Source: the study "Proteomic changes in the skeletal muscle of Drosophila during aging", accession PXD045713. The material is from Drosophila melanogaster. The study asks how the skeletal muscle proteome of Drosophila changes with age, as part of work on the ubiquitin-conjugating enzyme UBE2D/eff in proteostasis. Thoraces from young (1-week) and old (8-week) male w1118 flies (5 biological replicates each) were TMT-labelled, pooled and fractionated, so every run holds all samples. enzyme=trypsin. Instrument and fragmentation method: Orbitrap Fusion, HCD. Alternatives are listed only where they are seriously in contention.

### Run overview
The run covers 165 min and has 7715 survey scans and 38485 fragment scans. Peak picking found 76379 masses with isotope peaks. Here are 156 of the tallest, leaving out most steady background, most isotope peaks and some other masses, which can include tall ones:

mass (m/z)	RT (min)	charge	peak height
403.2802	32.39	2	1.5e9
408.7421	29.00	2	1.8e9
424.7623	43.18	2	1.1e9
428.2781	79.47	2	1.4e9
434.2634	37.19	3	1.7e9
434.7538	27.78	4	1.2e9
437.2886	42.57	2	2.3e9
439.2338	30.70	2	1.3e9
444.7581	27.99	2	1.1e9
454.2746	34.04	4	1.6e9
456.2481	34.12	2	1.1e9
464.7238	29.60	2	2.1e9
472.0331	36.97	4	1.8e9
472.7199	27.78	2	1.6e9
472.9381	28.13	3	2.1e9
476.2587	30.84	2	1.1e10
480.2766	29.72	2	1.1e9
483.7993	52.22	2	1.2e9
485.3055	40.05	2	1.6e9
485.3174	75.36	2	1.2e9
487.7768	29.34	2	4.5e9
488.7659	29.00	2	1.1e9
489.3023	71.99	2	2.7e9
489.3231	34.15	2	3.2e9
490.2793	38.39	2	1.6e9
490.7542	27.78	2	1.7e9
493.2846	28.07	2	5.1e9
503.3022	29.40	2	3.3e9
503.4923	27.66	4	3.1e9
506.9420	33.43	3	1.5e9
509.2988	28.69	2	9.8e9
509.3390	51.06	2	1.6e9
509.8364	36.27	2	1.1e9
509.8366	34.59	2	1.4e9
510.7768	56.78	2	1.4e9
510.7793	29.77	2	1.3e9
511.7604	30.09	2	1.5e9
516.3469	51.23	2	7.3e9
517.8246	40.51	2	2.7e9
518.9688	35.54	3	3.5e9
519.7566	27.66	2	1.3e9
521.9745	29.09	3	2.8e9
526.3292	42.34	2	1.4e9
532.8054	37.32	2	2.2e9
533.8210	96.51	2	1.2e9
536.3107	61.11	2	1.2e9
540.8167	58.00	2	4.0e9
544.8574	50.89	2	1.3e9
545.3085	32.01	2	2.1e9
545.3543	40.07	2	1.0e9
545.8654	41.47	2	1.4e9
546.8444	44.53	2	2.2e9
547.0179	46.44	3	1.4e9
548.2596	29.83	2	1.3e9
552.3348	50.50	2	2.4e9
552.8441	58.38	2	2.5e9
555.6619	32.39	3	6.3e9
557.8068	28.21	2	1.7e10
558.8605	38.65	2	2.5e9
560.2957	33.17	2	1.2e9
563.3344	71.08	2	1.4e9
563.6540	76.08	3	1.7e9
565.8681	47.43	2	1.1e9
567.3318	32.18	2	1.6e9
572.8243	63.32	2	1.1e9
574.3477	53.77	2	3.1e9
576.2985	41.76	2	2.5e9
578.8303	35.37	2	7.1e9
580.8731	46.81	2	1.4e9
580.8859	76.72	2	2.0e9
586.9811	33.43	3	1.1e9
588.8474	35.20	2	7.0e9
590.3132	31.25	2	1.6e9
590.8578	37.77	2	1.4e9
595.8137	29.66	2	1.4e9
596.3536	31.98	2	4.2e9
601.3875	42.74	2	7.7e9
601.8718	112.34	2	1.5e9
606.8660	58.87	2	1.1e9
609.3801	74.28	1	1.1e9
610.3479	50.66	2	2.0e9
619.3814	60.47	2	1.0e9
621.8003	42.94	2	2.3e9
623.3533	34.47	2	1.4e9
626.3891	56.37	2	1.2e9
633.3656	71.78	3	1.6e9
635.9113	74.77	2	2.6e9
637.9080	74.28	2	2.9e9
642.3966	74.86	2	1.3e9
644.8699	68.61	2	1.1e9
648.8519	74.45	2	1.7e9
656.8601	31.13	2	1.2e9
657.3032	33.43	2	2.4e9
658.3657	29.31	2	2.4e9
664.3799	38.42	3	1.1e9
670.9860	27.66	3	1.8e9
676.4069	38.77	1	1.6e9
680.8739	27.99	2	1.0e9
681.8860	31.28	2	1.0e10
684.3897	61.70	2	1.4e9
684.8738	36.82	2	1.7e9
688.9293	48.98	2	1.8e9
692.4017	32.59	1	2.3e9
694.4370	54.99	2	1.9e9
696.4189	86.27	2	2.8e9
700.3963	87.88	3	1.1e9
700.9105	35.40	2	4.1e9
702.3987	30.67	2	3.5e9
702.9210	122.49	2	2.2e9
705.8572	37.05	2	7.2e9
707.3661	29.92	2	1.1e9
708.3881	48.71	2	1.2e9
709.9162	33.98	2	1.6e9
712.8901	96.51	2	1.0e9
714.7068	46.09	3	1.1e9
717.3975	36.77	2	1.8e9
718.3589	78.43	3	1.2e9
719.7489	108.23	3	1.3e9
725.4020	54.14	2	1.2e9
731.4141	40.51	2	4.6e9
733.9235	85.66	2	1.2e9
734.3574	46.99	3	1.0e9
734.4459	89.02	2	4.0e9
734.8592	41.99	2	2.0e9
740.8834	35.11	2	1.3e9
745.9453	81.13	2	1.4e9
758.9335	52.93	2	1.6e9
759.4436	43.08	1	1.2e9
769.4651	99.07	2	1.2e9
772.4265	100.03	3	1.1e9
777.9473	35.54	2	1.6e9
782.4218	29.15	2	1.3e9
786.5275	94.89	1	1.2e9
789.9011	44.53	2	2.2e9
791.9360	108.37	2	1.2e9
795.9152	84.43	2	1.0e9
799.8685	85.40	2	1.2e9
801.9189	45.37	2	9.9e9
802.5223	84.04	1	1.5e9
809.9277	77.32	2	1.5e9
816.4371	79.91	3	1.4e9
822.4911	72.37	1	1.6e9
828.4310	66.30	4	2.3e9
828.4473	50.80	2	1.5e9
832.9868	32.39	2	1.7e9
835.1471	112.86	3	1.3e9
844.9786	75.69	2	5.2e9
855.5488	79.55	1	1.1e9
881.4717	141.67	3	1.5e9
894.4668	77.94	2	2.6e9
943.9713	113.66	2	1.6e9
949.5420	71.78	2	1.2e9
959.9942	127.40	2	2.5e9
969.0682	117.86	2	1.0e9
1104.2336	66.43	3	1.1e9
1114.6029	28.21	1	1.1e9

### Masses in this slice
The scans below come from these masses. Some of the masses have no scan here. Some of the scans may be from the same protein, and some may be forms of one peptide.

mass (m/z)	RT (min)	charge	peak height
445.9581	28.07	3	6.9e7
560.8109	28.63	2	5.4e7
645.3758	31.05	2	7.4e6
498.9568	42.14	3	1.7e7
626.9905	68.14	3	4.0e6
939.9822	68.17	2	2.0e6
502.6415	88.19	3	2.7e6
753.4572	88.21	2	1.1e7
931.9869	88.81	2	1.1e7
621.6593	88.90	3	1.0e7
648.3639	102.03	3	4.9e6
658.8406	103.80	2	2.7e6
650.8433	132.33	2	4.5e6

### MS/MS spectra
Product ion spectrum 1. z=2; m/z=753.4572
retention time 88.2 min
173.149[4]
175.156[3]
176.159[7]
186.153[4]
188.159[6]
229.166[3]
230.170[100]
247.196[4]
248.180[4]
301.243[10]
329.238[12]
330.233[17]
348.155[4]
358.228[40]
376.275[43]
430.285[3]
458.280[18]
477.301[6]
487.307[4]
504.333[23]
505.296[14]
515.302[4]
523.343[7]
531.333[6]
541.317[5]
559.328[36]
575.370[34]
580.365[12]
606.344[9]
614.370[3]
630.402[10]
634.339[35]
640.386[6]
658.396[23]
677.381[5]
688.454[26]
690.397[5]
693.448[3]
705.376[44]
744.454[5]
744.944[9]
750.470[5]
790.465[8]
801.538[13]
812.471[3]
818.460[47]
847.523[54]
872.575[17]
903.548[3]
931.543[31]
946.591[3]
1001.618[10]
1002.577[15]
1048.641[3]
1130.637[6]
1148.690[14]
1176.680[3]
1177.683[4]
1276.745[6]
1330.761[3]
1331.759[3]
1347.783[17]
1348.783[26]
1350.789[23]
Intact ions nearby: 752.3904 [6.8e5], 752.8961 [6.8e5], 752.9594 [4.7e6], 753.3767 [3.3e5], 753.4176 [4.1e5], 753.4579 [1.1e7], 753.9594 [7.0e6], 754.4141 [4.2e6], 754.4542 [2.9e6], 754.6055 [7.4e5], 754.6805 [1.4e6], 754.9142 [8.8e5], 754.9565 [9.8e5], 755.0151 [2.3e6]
Candidate: [+229.1629]-QFEALLAQK[+229.1629] 99%
Peak assignments:
tag ion 230.170
a1 330.233
internal-FEA 348.155
b1 358.228
y1 376.275
a2 477.301
y2-NH3 487.307
y2 504.333
b2 505.296
y3 575.370
a3 606.344
b3 634.339
a4 677.381
y4 688.454
b4 705.376
precursor-H2O(2+) 744.454
precursor-NH3(2+) 744.944
a5 790.465
y5 801.538
b5 818.460
y6 872.575
a6 903.548
b6 931.543
y7 1001.618
b7 1002.577
b8 1130.637
y8 1148.690
Likely also present: [+229.1629]-VETVPGLGFK[+229.1629]/2 at m/z 752.96, with b2 458.280, y2 523.343, b3 559.328, y3 580.365, b4 658.396, y4 693.448, y5 750.470, b6 812.471, y6 847.523, y7 946.591, y9 1176.680

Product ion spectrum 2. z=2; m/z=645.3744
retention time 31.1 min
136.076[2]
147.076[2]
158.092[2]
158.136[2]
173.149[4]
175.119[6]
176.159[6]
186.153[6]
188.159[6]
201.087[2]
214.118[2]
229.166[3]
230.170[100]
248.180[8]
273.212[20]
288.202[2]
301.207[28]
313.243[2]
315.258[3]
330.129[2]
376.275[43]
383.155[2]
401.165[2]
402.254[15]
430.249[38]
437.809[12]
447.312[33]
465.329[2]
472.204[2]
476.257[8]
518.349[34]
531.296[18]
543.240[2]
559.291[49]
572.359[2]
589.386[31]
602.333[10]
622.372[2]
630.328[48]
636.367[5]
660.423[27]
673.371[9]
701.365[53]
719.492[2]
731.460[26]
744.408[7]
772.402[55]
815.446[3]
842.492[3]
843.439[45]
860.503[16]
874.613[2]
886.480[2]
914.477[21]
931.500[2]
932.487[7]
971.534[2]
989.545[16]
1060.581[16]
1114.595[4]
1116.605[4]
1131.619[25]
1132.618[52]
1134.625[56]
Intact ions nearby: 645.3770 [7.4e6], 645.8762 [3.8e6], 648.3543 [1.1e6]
Candidate: [+229.1629]-AEEAAAAAK[+229.1629] 99%
Peak assignments:
internal-EA 201.087
internal-AAA 214.118
tag ion 230.170
a1 273.212
b1 301.207
internal-EEA 330.129
y1 376.275
internal-EEAA 401.165
a2 402.254
b2 430.249
y2 447.312
y3 518.349
a3 531.296
b3 559.291
y4-NH3 572.359
y4 589.386
a4 602.333
b4 630.328
precursor-H2O(2+) 636.367
y5 660.423
a5 673.371
b5 701.365
y6 731.460
a6 744.408
b6 772.402
a7 815.446
y7-H2O 842.492
b7 843.439
y7 860.503
a8 886.480
b8 914.477
y8-H2O 971.534
y8 989.545

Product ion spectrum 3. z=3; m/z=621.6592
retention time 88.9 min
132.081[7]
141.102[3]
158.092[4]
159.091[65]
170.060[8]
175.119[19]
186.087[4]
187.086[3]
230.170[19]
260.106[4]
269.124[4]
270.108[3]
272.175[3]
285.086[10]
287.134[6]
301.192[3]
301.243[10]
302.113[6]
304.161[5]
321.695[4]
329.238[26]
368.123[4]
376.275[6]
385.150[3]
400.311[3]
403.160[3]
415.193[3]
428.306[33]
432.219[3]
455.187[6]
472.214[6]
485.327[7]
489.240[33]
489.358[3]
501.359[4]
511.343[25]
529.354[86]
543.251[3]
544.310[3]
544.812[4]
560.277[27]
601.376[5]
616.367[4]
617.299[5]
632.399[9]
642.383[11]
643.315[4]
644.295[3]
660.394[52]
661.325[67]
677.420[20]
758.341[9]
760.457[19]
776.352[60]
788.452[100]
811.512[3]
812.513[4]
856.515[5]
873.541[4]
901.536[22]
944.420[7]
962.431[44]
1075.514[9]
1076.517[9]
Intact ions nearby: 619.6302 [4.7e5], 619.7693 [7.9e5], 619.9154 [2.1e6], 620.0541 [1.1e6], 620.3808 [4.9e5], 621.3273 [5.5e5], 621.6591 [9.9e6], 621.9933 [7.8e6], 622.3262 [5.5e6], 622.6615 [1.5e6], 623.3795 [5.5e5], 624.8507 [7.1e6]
Candidate: [+229.1629]-VVTMQIWDTAGQER 99%
Peak assignments:
y1-NH3 158.092
imm(W) 159.091
y1 175.119
internal-GQ 186.087
tag ion 230.170
internal-MQ 260.106
y2-NH3 287.134
a1 301.243
internal-WD 302.113
y2 304.161
b1 329.238
internal-WDT-H2O 385.150
a2 400.311
internal-WDT 403.160
y3-NH3 415.193
b2 428.306
y3 432.219
y4-NH3 472.214
y4 489.240
a3 501.359
b3-H2O 511.343
b3 529.354
y5-NH3 543.251
y5 560.277
a4 632.399
b4-H2O 642.383
y6-H2O 643.315
y6-NH3 644.295
b4 660.394
y6 661.325
y7-H2O 758.341
a5 760.457
y7 776.352
b5 788.452
a6 873.541
b6 901.536
y8-H2O 944.420
y8 962.431
y9 1075.514
y9+i 1076.517

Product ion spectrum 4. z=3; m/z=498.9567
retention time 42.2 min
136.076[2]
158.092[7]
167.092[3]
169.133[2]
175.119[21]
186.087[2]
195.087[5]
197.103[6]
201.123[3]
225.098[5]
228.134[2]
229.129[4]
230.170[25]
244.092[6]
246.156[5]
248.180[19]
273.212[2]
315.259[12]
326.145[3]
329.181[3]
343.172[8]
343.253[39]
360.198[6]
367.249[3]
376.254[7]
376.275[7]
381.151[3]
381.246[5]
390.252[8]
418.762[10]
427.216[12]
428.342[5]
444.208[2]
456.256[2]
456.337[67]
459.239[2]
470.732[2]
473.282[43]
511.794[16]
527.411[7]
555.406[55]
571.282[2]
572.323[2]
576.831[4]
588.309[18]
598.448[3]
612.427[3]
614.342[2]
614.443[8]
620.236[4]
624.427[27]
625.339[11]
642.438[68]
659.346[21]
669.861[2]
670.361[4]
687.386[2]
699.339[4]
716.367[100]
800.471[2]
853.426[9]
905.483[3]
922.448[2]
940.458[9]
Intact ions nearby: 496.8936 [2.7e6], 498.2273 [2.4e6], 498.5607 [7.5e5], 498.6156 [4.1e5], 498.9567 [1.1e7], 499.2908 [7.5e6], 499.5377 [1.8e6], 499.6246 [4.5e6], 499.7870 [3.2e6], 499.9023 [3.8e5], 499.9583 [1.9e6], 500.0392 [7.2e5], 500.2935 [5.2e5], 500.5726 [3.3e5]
Candidate: [+229.1629]-ILVSHGADINAR 99%
Peak assignments:
y1-NH3 158.092
internal-HG-CO 167.092
y1 175.119
internal-NA 186.087
internal-HG 195.087
internal-SH-CO 197.103
internal-SH 225.098
internal-IN 228.134
y2-NH3 229.129
tag ion 230.170
internal-GAD 244.092
y2 246.156
a1 315.259
y3-NH3 343.172
b1 343.253
y3 360.198
internal-HGAD 381.151
b5-H2O(2+) 381.246
b5(2+) 390.252
b6(2+) 418.762
y8(2+) 427.216
a2 428.342
y4-NH3 456.256
b2 456.337
y9(2+) 470.732
y4 473.282
b8(2+) 511.794
a3 527.411
b3 555.406
y5-NH3 571.282
y5 588.309
a4 614.443
b4-H2O 624.427
b4 642.438
y6 659.346
y7-NH3 699.339
y7 716.367
y8 853.426
y9-H2O 922.448
y9 940.458

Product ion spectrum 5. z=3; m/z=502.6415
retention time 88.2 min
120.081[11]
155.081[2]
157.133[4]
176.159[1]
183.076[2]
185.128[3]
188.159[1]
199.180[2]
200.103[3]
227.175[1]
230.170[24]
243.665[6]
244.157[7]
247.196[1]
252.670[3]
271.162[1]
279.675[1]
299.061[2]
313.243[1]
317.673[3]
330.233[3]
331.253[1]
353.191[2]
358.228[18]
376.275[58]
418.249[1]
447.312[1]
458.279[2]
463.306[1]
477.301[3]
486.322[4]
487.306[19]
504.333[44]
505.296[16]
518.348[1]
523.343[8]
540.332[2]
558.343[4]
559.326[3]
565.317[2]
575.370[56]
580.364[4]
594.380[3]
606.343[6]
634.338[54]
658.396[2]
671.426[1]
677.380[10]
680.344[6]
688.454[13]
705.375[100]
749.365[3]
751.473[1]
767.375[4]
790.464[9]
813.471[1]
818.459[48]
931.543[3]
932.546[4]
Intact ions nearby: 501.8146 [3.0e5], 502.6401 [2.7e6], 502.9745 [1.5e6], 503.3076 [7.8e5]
The same neutral mass as scan 1, in a different charge state and at about the same time. Shared peaks include that scan's b3, b4, b5, b6, y1, y2, y3 and y4.
Candidate: [+229.1629]-QFEALLAQK[+229.1629] 99%
Peak assignments:
imm(F) 120.081
internal-AL-CO 157.133
internal-AL 185.128
internal-LL-CO 199.180
internal-AQ 200.103
internal-LL 227.175
tag ion 230.170
y2-NH3(2+) 244.157
y2(2+) 252.670
y3-NH3(2+) 279.675
a1 330.233
b1 358.228
y1 376.275
a2 477.301
y2-H2O 486.322
y2-NH3 487.306
y2 504.333
b2 505.296
y3-NH3 558.343
y3 575.370
a3 606.343
b3 634.338
y4-NH3 671.426
a4 677.380
y4 688.454
b4 705.375
a5 790.464
b5 818.459
b6 931.543

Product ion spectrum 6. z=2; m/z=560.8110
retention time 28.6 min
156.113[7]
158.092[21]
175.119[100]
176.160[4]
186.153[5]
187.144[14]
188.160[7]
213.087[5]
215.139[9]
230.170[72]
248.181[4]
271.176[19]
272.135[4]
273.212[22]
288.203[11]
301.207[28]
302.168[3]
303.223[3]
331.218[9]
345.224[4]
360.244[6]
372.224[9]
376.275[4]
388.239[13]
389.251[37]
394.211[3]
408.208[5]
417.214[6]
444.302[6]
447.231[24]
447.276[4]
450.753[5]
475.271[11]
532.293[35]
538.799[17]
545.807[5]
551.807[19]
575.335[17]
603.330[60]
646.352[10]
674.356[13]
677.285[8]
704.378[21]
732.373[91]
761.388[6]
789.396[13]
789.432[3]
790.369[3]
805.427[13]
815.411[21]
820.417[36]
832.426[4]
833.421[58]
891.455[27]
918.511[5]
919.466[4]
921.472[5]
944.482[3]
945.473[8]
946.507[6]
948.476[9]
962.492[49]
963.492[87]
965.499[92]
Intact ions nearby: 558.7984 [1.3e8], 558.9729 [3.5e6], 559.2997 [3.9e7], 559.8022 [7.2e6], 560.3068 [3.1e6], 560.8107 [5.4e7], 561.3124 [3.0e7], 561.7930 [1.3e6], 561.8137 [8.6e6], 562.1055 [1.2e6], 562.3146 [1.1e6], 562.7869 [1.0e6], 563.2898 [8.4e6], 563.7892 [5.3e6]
Candidate: [+229.1629]-ASSGAETLR 99%
Peak assignments:
y1-NH3 158.092
y1 175.119
internal-TL-CO 187.144
internal-TL 215.139
tag ion 230.170
y2-NH3 271.176
a1 273.212
y2 288.203
b1 301.207
a2 360.244
y3-NH3 372.224
b2 388.239
y3 389.251
a3 447.276
b3 475.271
b4 532.293
precursor-H2O(2+) 551.807
a5 575.335
b5 603.330
y6 646.352
a6 704.378
b6 732.373
a7 805.427
b7-H2O 815.411
y8 820.417
b7 833.421
a8 918.511
b8 946.507

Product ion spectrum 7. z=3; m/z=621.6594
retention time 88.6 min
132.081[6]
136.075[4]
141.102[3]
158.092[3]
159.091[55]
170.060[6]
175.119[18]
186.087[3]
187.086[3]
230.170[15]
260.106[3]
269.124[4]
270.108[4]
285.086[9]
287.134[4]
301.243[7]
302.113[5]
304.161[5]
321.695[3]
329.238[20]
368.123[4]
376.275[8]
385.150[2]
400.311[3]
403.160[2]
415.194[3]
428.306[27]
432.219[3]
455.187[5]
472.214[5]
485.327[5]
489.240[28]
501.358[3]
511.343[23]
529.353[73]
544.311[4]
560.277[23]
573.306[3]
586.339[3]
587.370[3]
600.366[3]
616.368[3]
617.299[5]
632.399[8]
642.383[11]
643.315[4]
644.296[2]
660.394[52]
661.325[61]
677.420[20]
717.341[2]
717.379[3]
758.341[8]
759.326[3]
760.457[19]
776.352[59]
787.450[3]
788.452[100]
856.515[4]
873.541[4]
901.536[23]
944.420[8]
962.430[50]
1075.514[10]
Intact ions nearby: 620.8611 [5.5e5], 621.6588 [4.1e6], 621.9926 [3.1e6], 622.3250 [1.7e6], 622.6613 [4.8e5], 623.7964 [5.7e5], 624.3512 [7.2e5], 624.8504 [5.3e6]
Same precursor as scan 3 and at about the same time. Shared peaks include that scan's y2, y3, y4, y5, y6, y7, y8 and y9.
Candidate: [+229.1629]-VVTMQIWDTAGQER 99%
Peak assignments:
y1-NH3 158.092
imm(W) 159.091
y1 175.119
internal-GQ 186.087
tag ion 230.170
internal-MQ 260.106
y2-NH3 287.134
a1 301.243
internal-WD 302.113
y2 304.161
b1 329.238
internal-WDT-H2O 385.150
a2 400.311
internal-WDT 403.160
y3-NH3 415.194
b2 428.306
y3 432.219
y4-NH3 472.214
y4 489.240
a3 501.358
b3-H2O 511.343
b3 529.353
y5 560.277
a4 632.399
b4-H2O 642.383
y6-H2O 643.315
y6-NH3 644.296
b4 660.394
y6 661.325
y7-H2O 758.341
y7-NH3 759.326
a5 760.457
y7 776.352
b5 788.452
a6 873.541
b6 901.536
y8-H2O 944.420
y8 962.430
y9 1075.514

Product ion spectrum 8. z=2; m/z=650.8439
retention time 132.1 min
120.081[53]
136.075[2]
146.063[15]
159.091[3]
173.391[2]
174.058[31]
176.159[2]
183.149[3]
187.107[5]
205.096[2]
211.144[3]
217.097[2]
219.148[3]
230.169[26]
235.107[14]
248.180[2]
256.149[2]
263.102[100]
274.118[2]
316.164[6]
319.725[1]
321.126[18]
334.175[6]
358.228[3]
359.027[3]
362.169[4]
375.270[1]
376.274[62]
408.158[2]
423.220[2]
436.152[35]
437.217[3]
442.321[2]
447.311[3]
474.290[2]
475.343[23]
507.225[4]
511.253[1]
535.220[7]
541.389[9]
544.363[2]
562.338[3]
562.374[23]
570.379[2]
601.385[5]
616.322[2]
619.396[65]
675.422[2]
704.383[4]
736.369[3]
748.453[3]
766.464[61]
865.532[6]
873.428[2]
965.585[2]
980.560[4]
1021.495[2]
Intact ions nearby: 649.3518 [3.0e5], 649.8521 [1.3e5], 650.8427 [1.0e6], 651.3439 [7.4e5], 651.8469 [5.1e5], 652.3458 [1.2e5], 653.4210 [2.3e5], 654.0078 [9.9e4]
Candidate: [+42.0106]-MFDVFGSVK[+229.1629] 99%
Peak assignments:
imm(F) 120.081
a1 146.063
b1 174.058
internal-SV 187.107
internal-FG 205.096
tag ion 230.169
internal-FD-CO 235.107
internal-FD 263.102
b2 321.126
internal-FDV 362.169
y1 376.274
a3 408.158
b3 436.152
y2 475.343
a4 507.225
b4 535.220
y3-H2O 544.363
y3 562.374
y4-H2O 601.385
y4 619.396
y5-H2O 748.453
y5 766.464
y6 865.532
y7 980.560

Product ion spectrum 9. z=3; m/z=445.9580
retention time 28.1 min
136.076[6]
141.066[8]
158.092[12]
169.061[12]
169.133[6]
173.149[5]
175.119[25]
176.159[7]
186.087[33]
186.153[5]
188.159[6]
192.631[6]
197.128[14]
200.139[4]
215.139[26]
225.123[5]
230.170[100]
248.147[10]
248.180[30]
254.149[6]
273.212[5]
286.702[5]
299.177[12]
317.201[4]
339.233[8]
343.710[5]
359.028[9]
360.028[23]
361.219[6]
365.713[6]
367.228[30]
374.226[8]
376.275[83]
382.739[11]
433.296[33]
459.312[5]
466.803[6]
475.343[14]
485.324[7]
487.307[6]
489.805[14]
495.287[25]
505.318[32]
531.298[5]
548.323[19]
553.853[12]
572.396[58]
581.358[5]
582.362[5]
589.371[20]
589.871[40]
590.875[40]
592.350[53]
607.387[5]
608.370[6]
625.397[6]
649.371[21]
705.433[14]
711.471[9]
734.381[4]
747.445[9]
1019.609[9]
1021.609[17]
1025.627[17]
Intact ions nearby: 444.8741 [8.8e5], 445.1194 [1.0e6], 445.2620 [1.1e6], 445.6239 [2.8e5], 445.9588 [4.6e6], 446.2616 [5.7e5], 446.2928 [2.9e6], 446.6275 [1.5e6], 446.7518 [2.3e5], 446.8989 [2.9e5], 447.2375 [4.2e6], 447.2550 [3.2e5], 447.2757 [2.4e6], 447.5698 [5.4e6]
Candidate: [+229.1629]-HQLRPVK[+229.1629] 98%
Peak assignments:
tag ion 230.170
b2(2+) 248.147
y3(2+) 286.702
a1 339.233
b1 367.228
b4-NH3(2+) 374.226
y1 376.275
b4(2+) 382.739
y2 475.343
y6(2+) 485.324
b2 495.287
y3 572.396
b3 608.370
y4-NH3 711.471
b4-NH3 747.445

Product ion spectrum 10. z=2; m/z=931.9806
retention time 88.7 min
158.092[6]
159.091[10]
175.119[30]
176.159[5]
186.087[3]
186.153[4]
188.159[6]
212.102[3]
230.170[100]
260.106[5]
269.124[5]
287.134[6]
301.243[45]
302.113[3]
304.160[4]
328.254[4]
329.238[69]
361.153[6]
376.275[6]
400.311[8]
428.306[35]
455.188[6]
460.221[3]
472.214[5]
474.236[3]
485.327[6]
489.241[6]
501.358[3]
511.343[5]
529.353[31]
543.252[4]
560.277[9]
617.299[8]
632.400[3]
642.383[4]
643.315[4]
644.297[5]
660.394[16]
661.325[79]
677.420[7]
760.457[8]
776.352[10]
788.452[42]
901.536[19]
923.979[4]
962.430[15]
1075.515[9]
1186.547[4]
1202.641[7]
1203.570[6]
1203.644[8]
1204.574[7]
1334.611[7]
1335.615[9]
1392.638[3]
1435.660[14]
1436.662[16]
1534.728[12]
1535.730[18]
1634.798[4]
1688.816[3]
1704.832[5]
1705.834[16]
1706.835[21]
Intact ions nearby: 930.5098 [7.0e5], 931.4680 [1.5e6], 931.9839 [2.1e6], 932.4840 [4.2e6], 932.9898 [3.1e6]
Same neutral mass as scan 3, in a different charge state and at about the same time. The peaks in common include that scan's y1, y2, y4, y5, y6, y7, y8 and y9.
Candidate: [+229.1629]-VVTMQIWDTAGQER 99%
Peak assignments:
y1-NH3 158.092
imm(W) 159.091
y1 175.119
internal-GQ 186.087
tag ion 230.170
internal-MQ 260.106
y2-NH3 287.134
a1 301.243
internal-WD 302.113
y2 304.160
b1 329.238
internal-TMQ 361.153
a2 400.311
b2 428.306
internal-VTMQ 460.221
y4-NH3 472.214
internal-TMQI 474.236
y4 489.241
a3 501.358
b3-H2O 511.343
b3 529.353
y5-NH3 543.252
y5 560.277
a4 632.400
b4-H2O 642.383
y6-H2O 643.315
y6-NH3 644.297
b4 660.394
y6 661.325
a5 760.457
y7 776.352
b5 788.452
b6 901.536
y8 962.430
y9 1075.515
y10-NH3 1186.547
b8 1202.641
y10 1203.570
b8+i 1203.644
y10+i 1204.574
y11 1334.611
y11+i 1335.615
y12 1435.660
y12+i 1436.662
y13 1534.728
y13+i 1535.730

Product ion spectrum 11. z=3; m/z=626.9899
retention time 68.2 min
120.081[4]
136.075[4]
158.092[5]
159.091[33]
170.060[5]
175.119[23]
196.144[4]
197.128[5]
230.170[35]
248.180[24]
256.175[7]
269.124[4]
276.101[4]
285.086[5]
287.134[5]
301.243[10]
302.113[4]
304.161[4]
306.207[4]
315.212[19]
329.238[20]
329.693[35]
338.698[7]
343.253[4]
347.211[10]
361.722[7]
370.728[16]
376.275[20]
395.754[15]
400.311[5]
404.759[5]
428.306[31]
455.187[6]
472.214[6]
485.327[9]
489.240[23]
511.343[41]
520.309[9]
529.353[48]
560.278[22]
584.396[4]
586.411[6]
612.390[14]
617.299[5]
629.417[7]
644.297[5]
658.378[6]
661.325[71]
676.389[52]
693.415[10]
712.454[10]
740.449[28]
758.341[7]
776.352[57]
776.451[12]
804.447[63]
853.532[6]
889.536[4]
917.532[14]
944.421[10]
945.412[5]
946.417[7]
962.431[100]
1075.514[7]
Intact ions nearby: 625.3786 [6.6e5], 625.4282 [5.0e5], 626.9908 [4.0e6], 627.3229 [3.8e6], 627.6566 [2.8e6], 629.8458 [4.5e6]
Compared with scan 7, the neutral mass is about 15.99 Da heavier. Shared peaks include scan 7's y1, y2, y4, y5, y6, y7, y8 and y9. Moved by the same mass: that scan's b4 to 676.389, b5 to 804.447, b6 to 917.532.
Candidate: [+229.1629]-VVTM[+15.9949]QIWDTAGQER 99%
Peak assignments:
y1-NH3 158.092
imm(W) 159.091
y1 175.119
tag ion 230.170
internal-M[+15.9949]Q 276.101
y2-NH3 287.134
a1 301.243
internal-WD 302.113
y2 304.161
b1 329.238
a2 400.311
b2 428.306
y4-NH3 472.214
y4 489.240
b3-H2O 511.343
b3 529.353
y5 560.278
b4-CH4SO 612.390
y6-NH3 644.297
b4-H2O 658.378
y6 661.325
b4 676.389
b5-CH4SO 740.449
y7-H2O 758.341
y7 776.352
a5 776.451
b5 804.447
b6-CH4SO 853.532
a6 889.536
b6 917.532
y8-H2O 944.421
y8-NH3 945.412
y8 962.431
y9 1075.514

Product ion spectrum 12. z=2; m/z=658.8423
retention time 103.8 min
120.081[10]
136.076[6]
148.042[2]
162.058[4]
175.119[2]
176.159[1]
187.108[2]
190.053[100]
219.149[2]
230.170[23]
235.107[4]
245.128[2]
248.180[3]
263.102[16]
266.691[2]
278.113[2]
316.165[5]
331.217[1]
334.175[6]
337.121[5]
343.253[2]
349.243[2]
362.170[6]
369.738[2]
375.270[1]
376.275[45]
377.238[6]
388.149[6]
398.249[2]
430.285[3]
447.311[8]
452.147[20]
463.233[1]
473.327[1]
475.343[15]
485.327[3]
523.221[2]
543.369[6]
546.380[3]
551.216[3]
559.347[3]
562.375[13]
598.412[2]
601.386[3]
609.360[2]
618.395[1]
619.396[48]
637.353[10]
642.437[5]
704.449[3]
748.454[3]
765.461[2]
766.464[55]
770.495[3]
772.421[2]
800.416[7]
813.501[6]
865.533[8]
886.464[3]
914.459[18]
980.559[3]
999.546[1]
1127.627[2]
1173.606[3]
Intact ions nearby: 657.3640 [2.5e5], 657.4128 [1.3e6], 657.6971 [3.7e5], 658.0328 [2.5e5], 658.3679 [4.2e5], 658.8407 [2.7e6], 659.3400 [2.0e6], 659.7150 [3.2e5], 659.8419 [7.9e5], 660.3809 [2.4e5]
Compared with scan 8, this peptide measures about 16.00 Da heavier. The peaks in common include that scan's y1, y2, y3, y4, y5, y6 and y7. Moved by the same mass: scan 8's b1 to 190.053, b2 to 337.121, b3 to 452.147, b4 to 551.216.
Candidate: [+42.0106]-M[+15.9949]FDVFGSVK[+229.1629] 99%
Peak assignments:
imm(F) 120.081
a1 162.058
internal-SV 187.108
b1 190.053
tag ion 230.170
internal-FD-CO 235.107
internal-FD 263.102
b2 337.121
internal-FDV 362.170
y1 376.275
b3-CH4SO 388.149
b3 452.147
y2 475.343
a4 523.221
b4 551.216
y3 562.375
y4-H2O 601.386
y4 619.396
y5-H2O 748.454
y5 766.464
y6 865.533
y7 980.559
y8 1127.627

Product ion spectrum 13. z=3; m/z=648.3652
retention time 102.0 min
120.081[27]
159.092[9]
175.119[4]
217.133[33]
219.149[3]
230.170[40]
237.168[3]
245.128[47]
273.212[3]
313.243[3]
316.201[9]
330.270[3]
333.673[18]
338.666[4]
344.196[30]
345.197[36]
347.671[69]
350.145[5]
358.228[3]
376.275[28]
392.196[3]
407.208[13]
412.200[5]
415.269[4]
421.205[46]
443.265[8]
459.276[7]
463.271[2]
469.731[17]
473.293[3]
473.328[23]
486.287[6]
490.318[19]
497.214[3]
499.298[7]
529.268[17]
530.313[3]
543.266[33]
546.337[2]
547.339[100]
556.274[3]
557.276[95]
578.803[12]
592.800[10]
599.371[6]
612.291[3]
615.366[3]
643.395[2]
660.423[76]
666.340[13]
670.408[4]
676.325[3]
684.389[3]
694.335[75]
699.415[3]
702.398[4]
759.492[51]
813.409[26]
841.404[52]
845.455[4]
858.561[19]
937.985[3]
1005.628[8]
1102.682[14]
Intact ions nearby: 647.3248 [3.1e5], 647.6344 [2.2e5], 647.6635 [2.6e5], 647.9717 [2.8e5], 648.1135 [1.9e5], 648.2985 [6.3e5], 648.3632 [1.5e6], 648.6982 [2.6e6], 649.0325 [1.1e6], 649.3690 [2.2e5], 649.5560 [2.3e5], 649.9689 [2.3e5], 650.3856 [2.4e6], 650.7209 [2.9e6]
Candidate: [+229.1629]-DPDHFPFVVLGNK[+229.1629] 99%
Peak assignments:
imm(F) 120.081
internal-FP-CO 217.133
tag ion 230.170
internal-FP 245.128
b4-H2O(2+) 338.666
internal-PFV 344.196
b1 345.197
b4(2+) 347.671
internal-PDH 350.145
y1 376.275
internal-FPF 392.196
b5-H2O(2+) 412.200
b5(2+) 421.205
internal-PFVV 443.265
b6(2+) 469.731
y2-NH3 473.293
y2 490.318
internal-PDHF 497.214
y3-NH3 530.313
b7(2+) 543.266
y3 547.339
b3 557.276
b8(2+) 592.800
y4-NH3 643.395
y4 660.423
a4 666.340
b4-H2O 676.325
b4 694.335
y5 759.492
a5 813.409
b5 841.404
y6 858.561
y7 1005.628
y8 1102.682

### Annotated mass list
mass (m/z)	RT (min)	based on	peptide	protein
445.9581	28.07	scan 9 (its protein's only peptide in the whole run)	[+229.1629]-HQLRPVK[+229.1629]	Ucp4A (rests on one peptide)
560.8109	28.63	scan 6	[+229.1629]-ASSGAETLR	par-1
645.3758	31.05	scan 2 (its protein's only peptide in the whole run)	[+229.1629]-AEEAAAAAK[+229.1629]	Prp40 (rests on one peptide)
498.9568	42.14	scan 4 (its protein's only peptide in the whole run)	[+229.1629]-ILVSHGADINAR	cact (rests on one peptide)
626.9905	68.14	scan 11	[+229.1629]-VVTM[+15.9949]QIWDTAGQER	Rab7
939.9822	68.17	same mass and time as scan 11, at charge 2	[+229.1629]-VVTM[+15.9949]QIWDTAGQER	Rab7
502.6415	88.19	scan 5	[+229.1629]-QFEALLAQK[+229.1629]	par-1
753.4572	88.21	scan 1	[+229.1629]-QFEALLAQK[+229.1629]	par-1
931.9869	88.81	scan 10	[+229.1629]-VVTMQIWDTAGQER	Rab7
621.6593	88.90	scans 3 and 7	[+229.1629]-VVTMQIWDTAGQER	Rab7
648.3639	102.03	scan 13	[+229.1629]-DPDHFPFVVLGNK[+229.1629]	Rab7
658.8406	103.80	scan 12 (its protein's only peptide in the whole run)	[+42.0106]-M[+15.9949]FDVFGSVK[+229.1629]	Inx2 (rests on one peptide)
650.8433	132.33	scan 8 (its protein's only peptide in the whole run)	[+42.0106]-MFDVFGSVK[+229.1629]	Inx2 (rests on one peptide)

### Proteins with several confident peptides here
- Scans 1, 5 and 6: 2 peptides of MAP/microtubule affinity-regulating kinase 3 (par-1, E1JGN0). These scans cover residues 351-359 and 852-860 of its 1141 residues.
- Scans 3, 7, 10, 11 and 13: 2 peptides of Ras-related protein Rab7 (Rab7, O76742). These scans cover residues 56-69 and 114-126 of its 207 residues.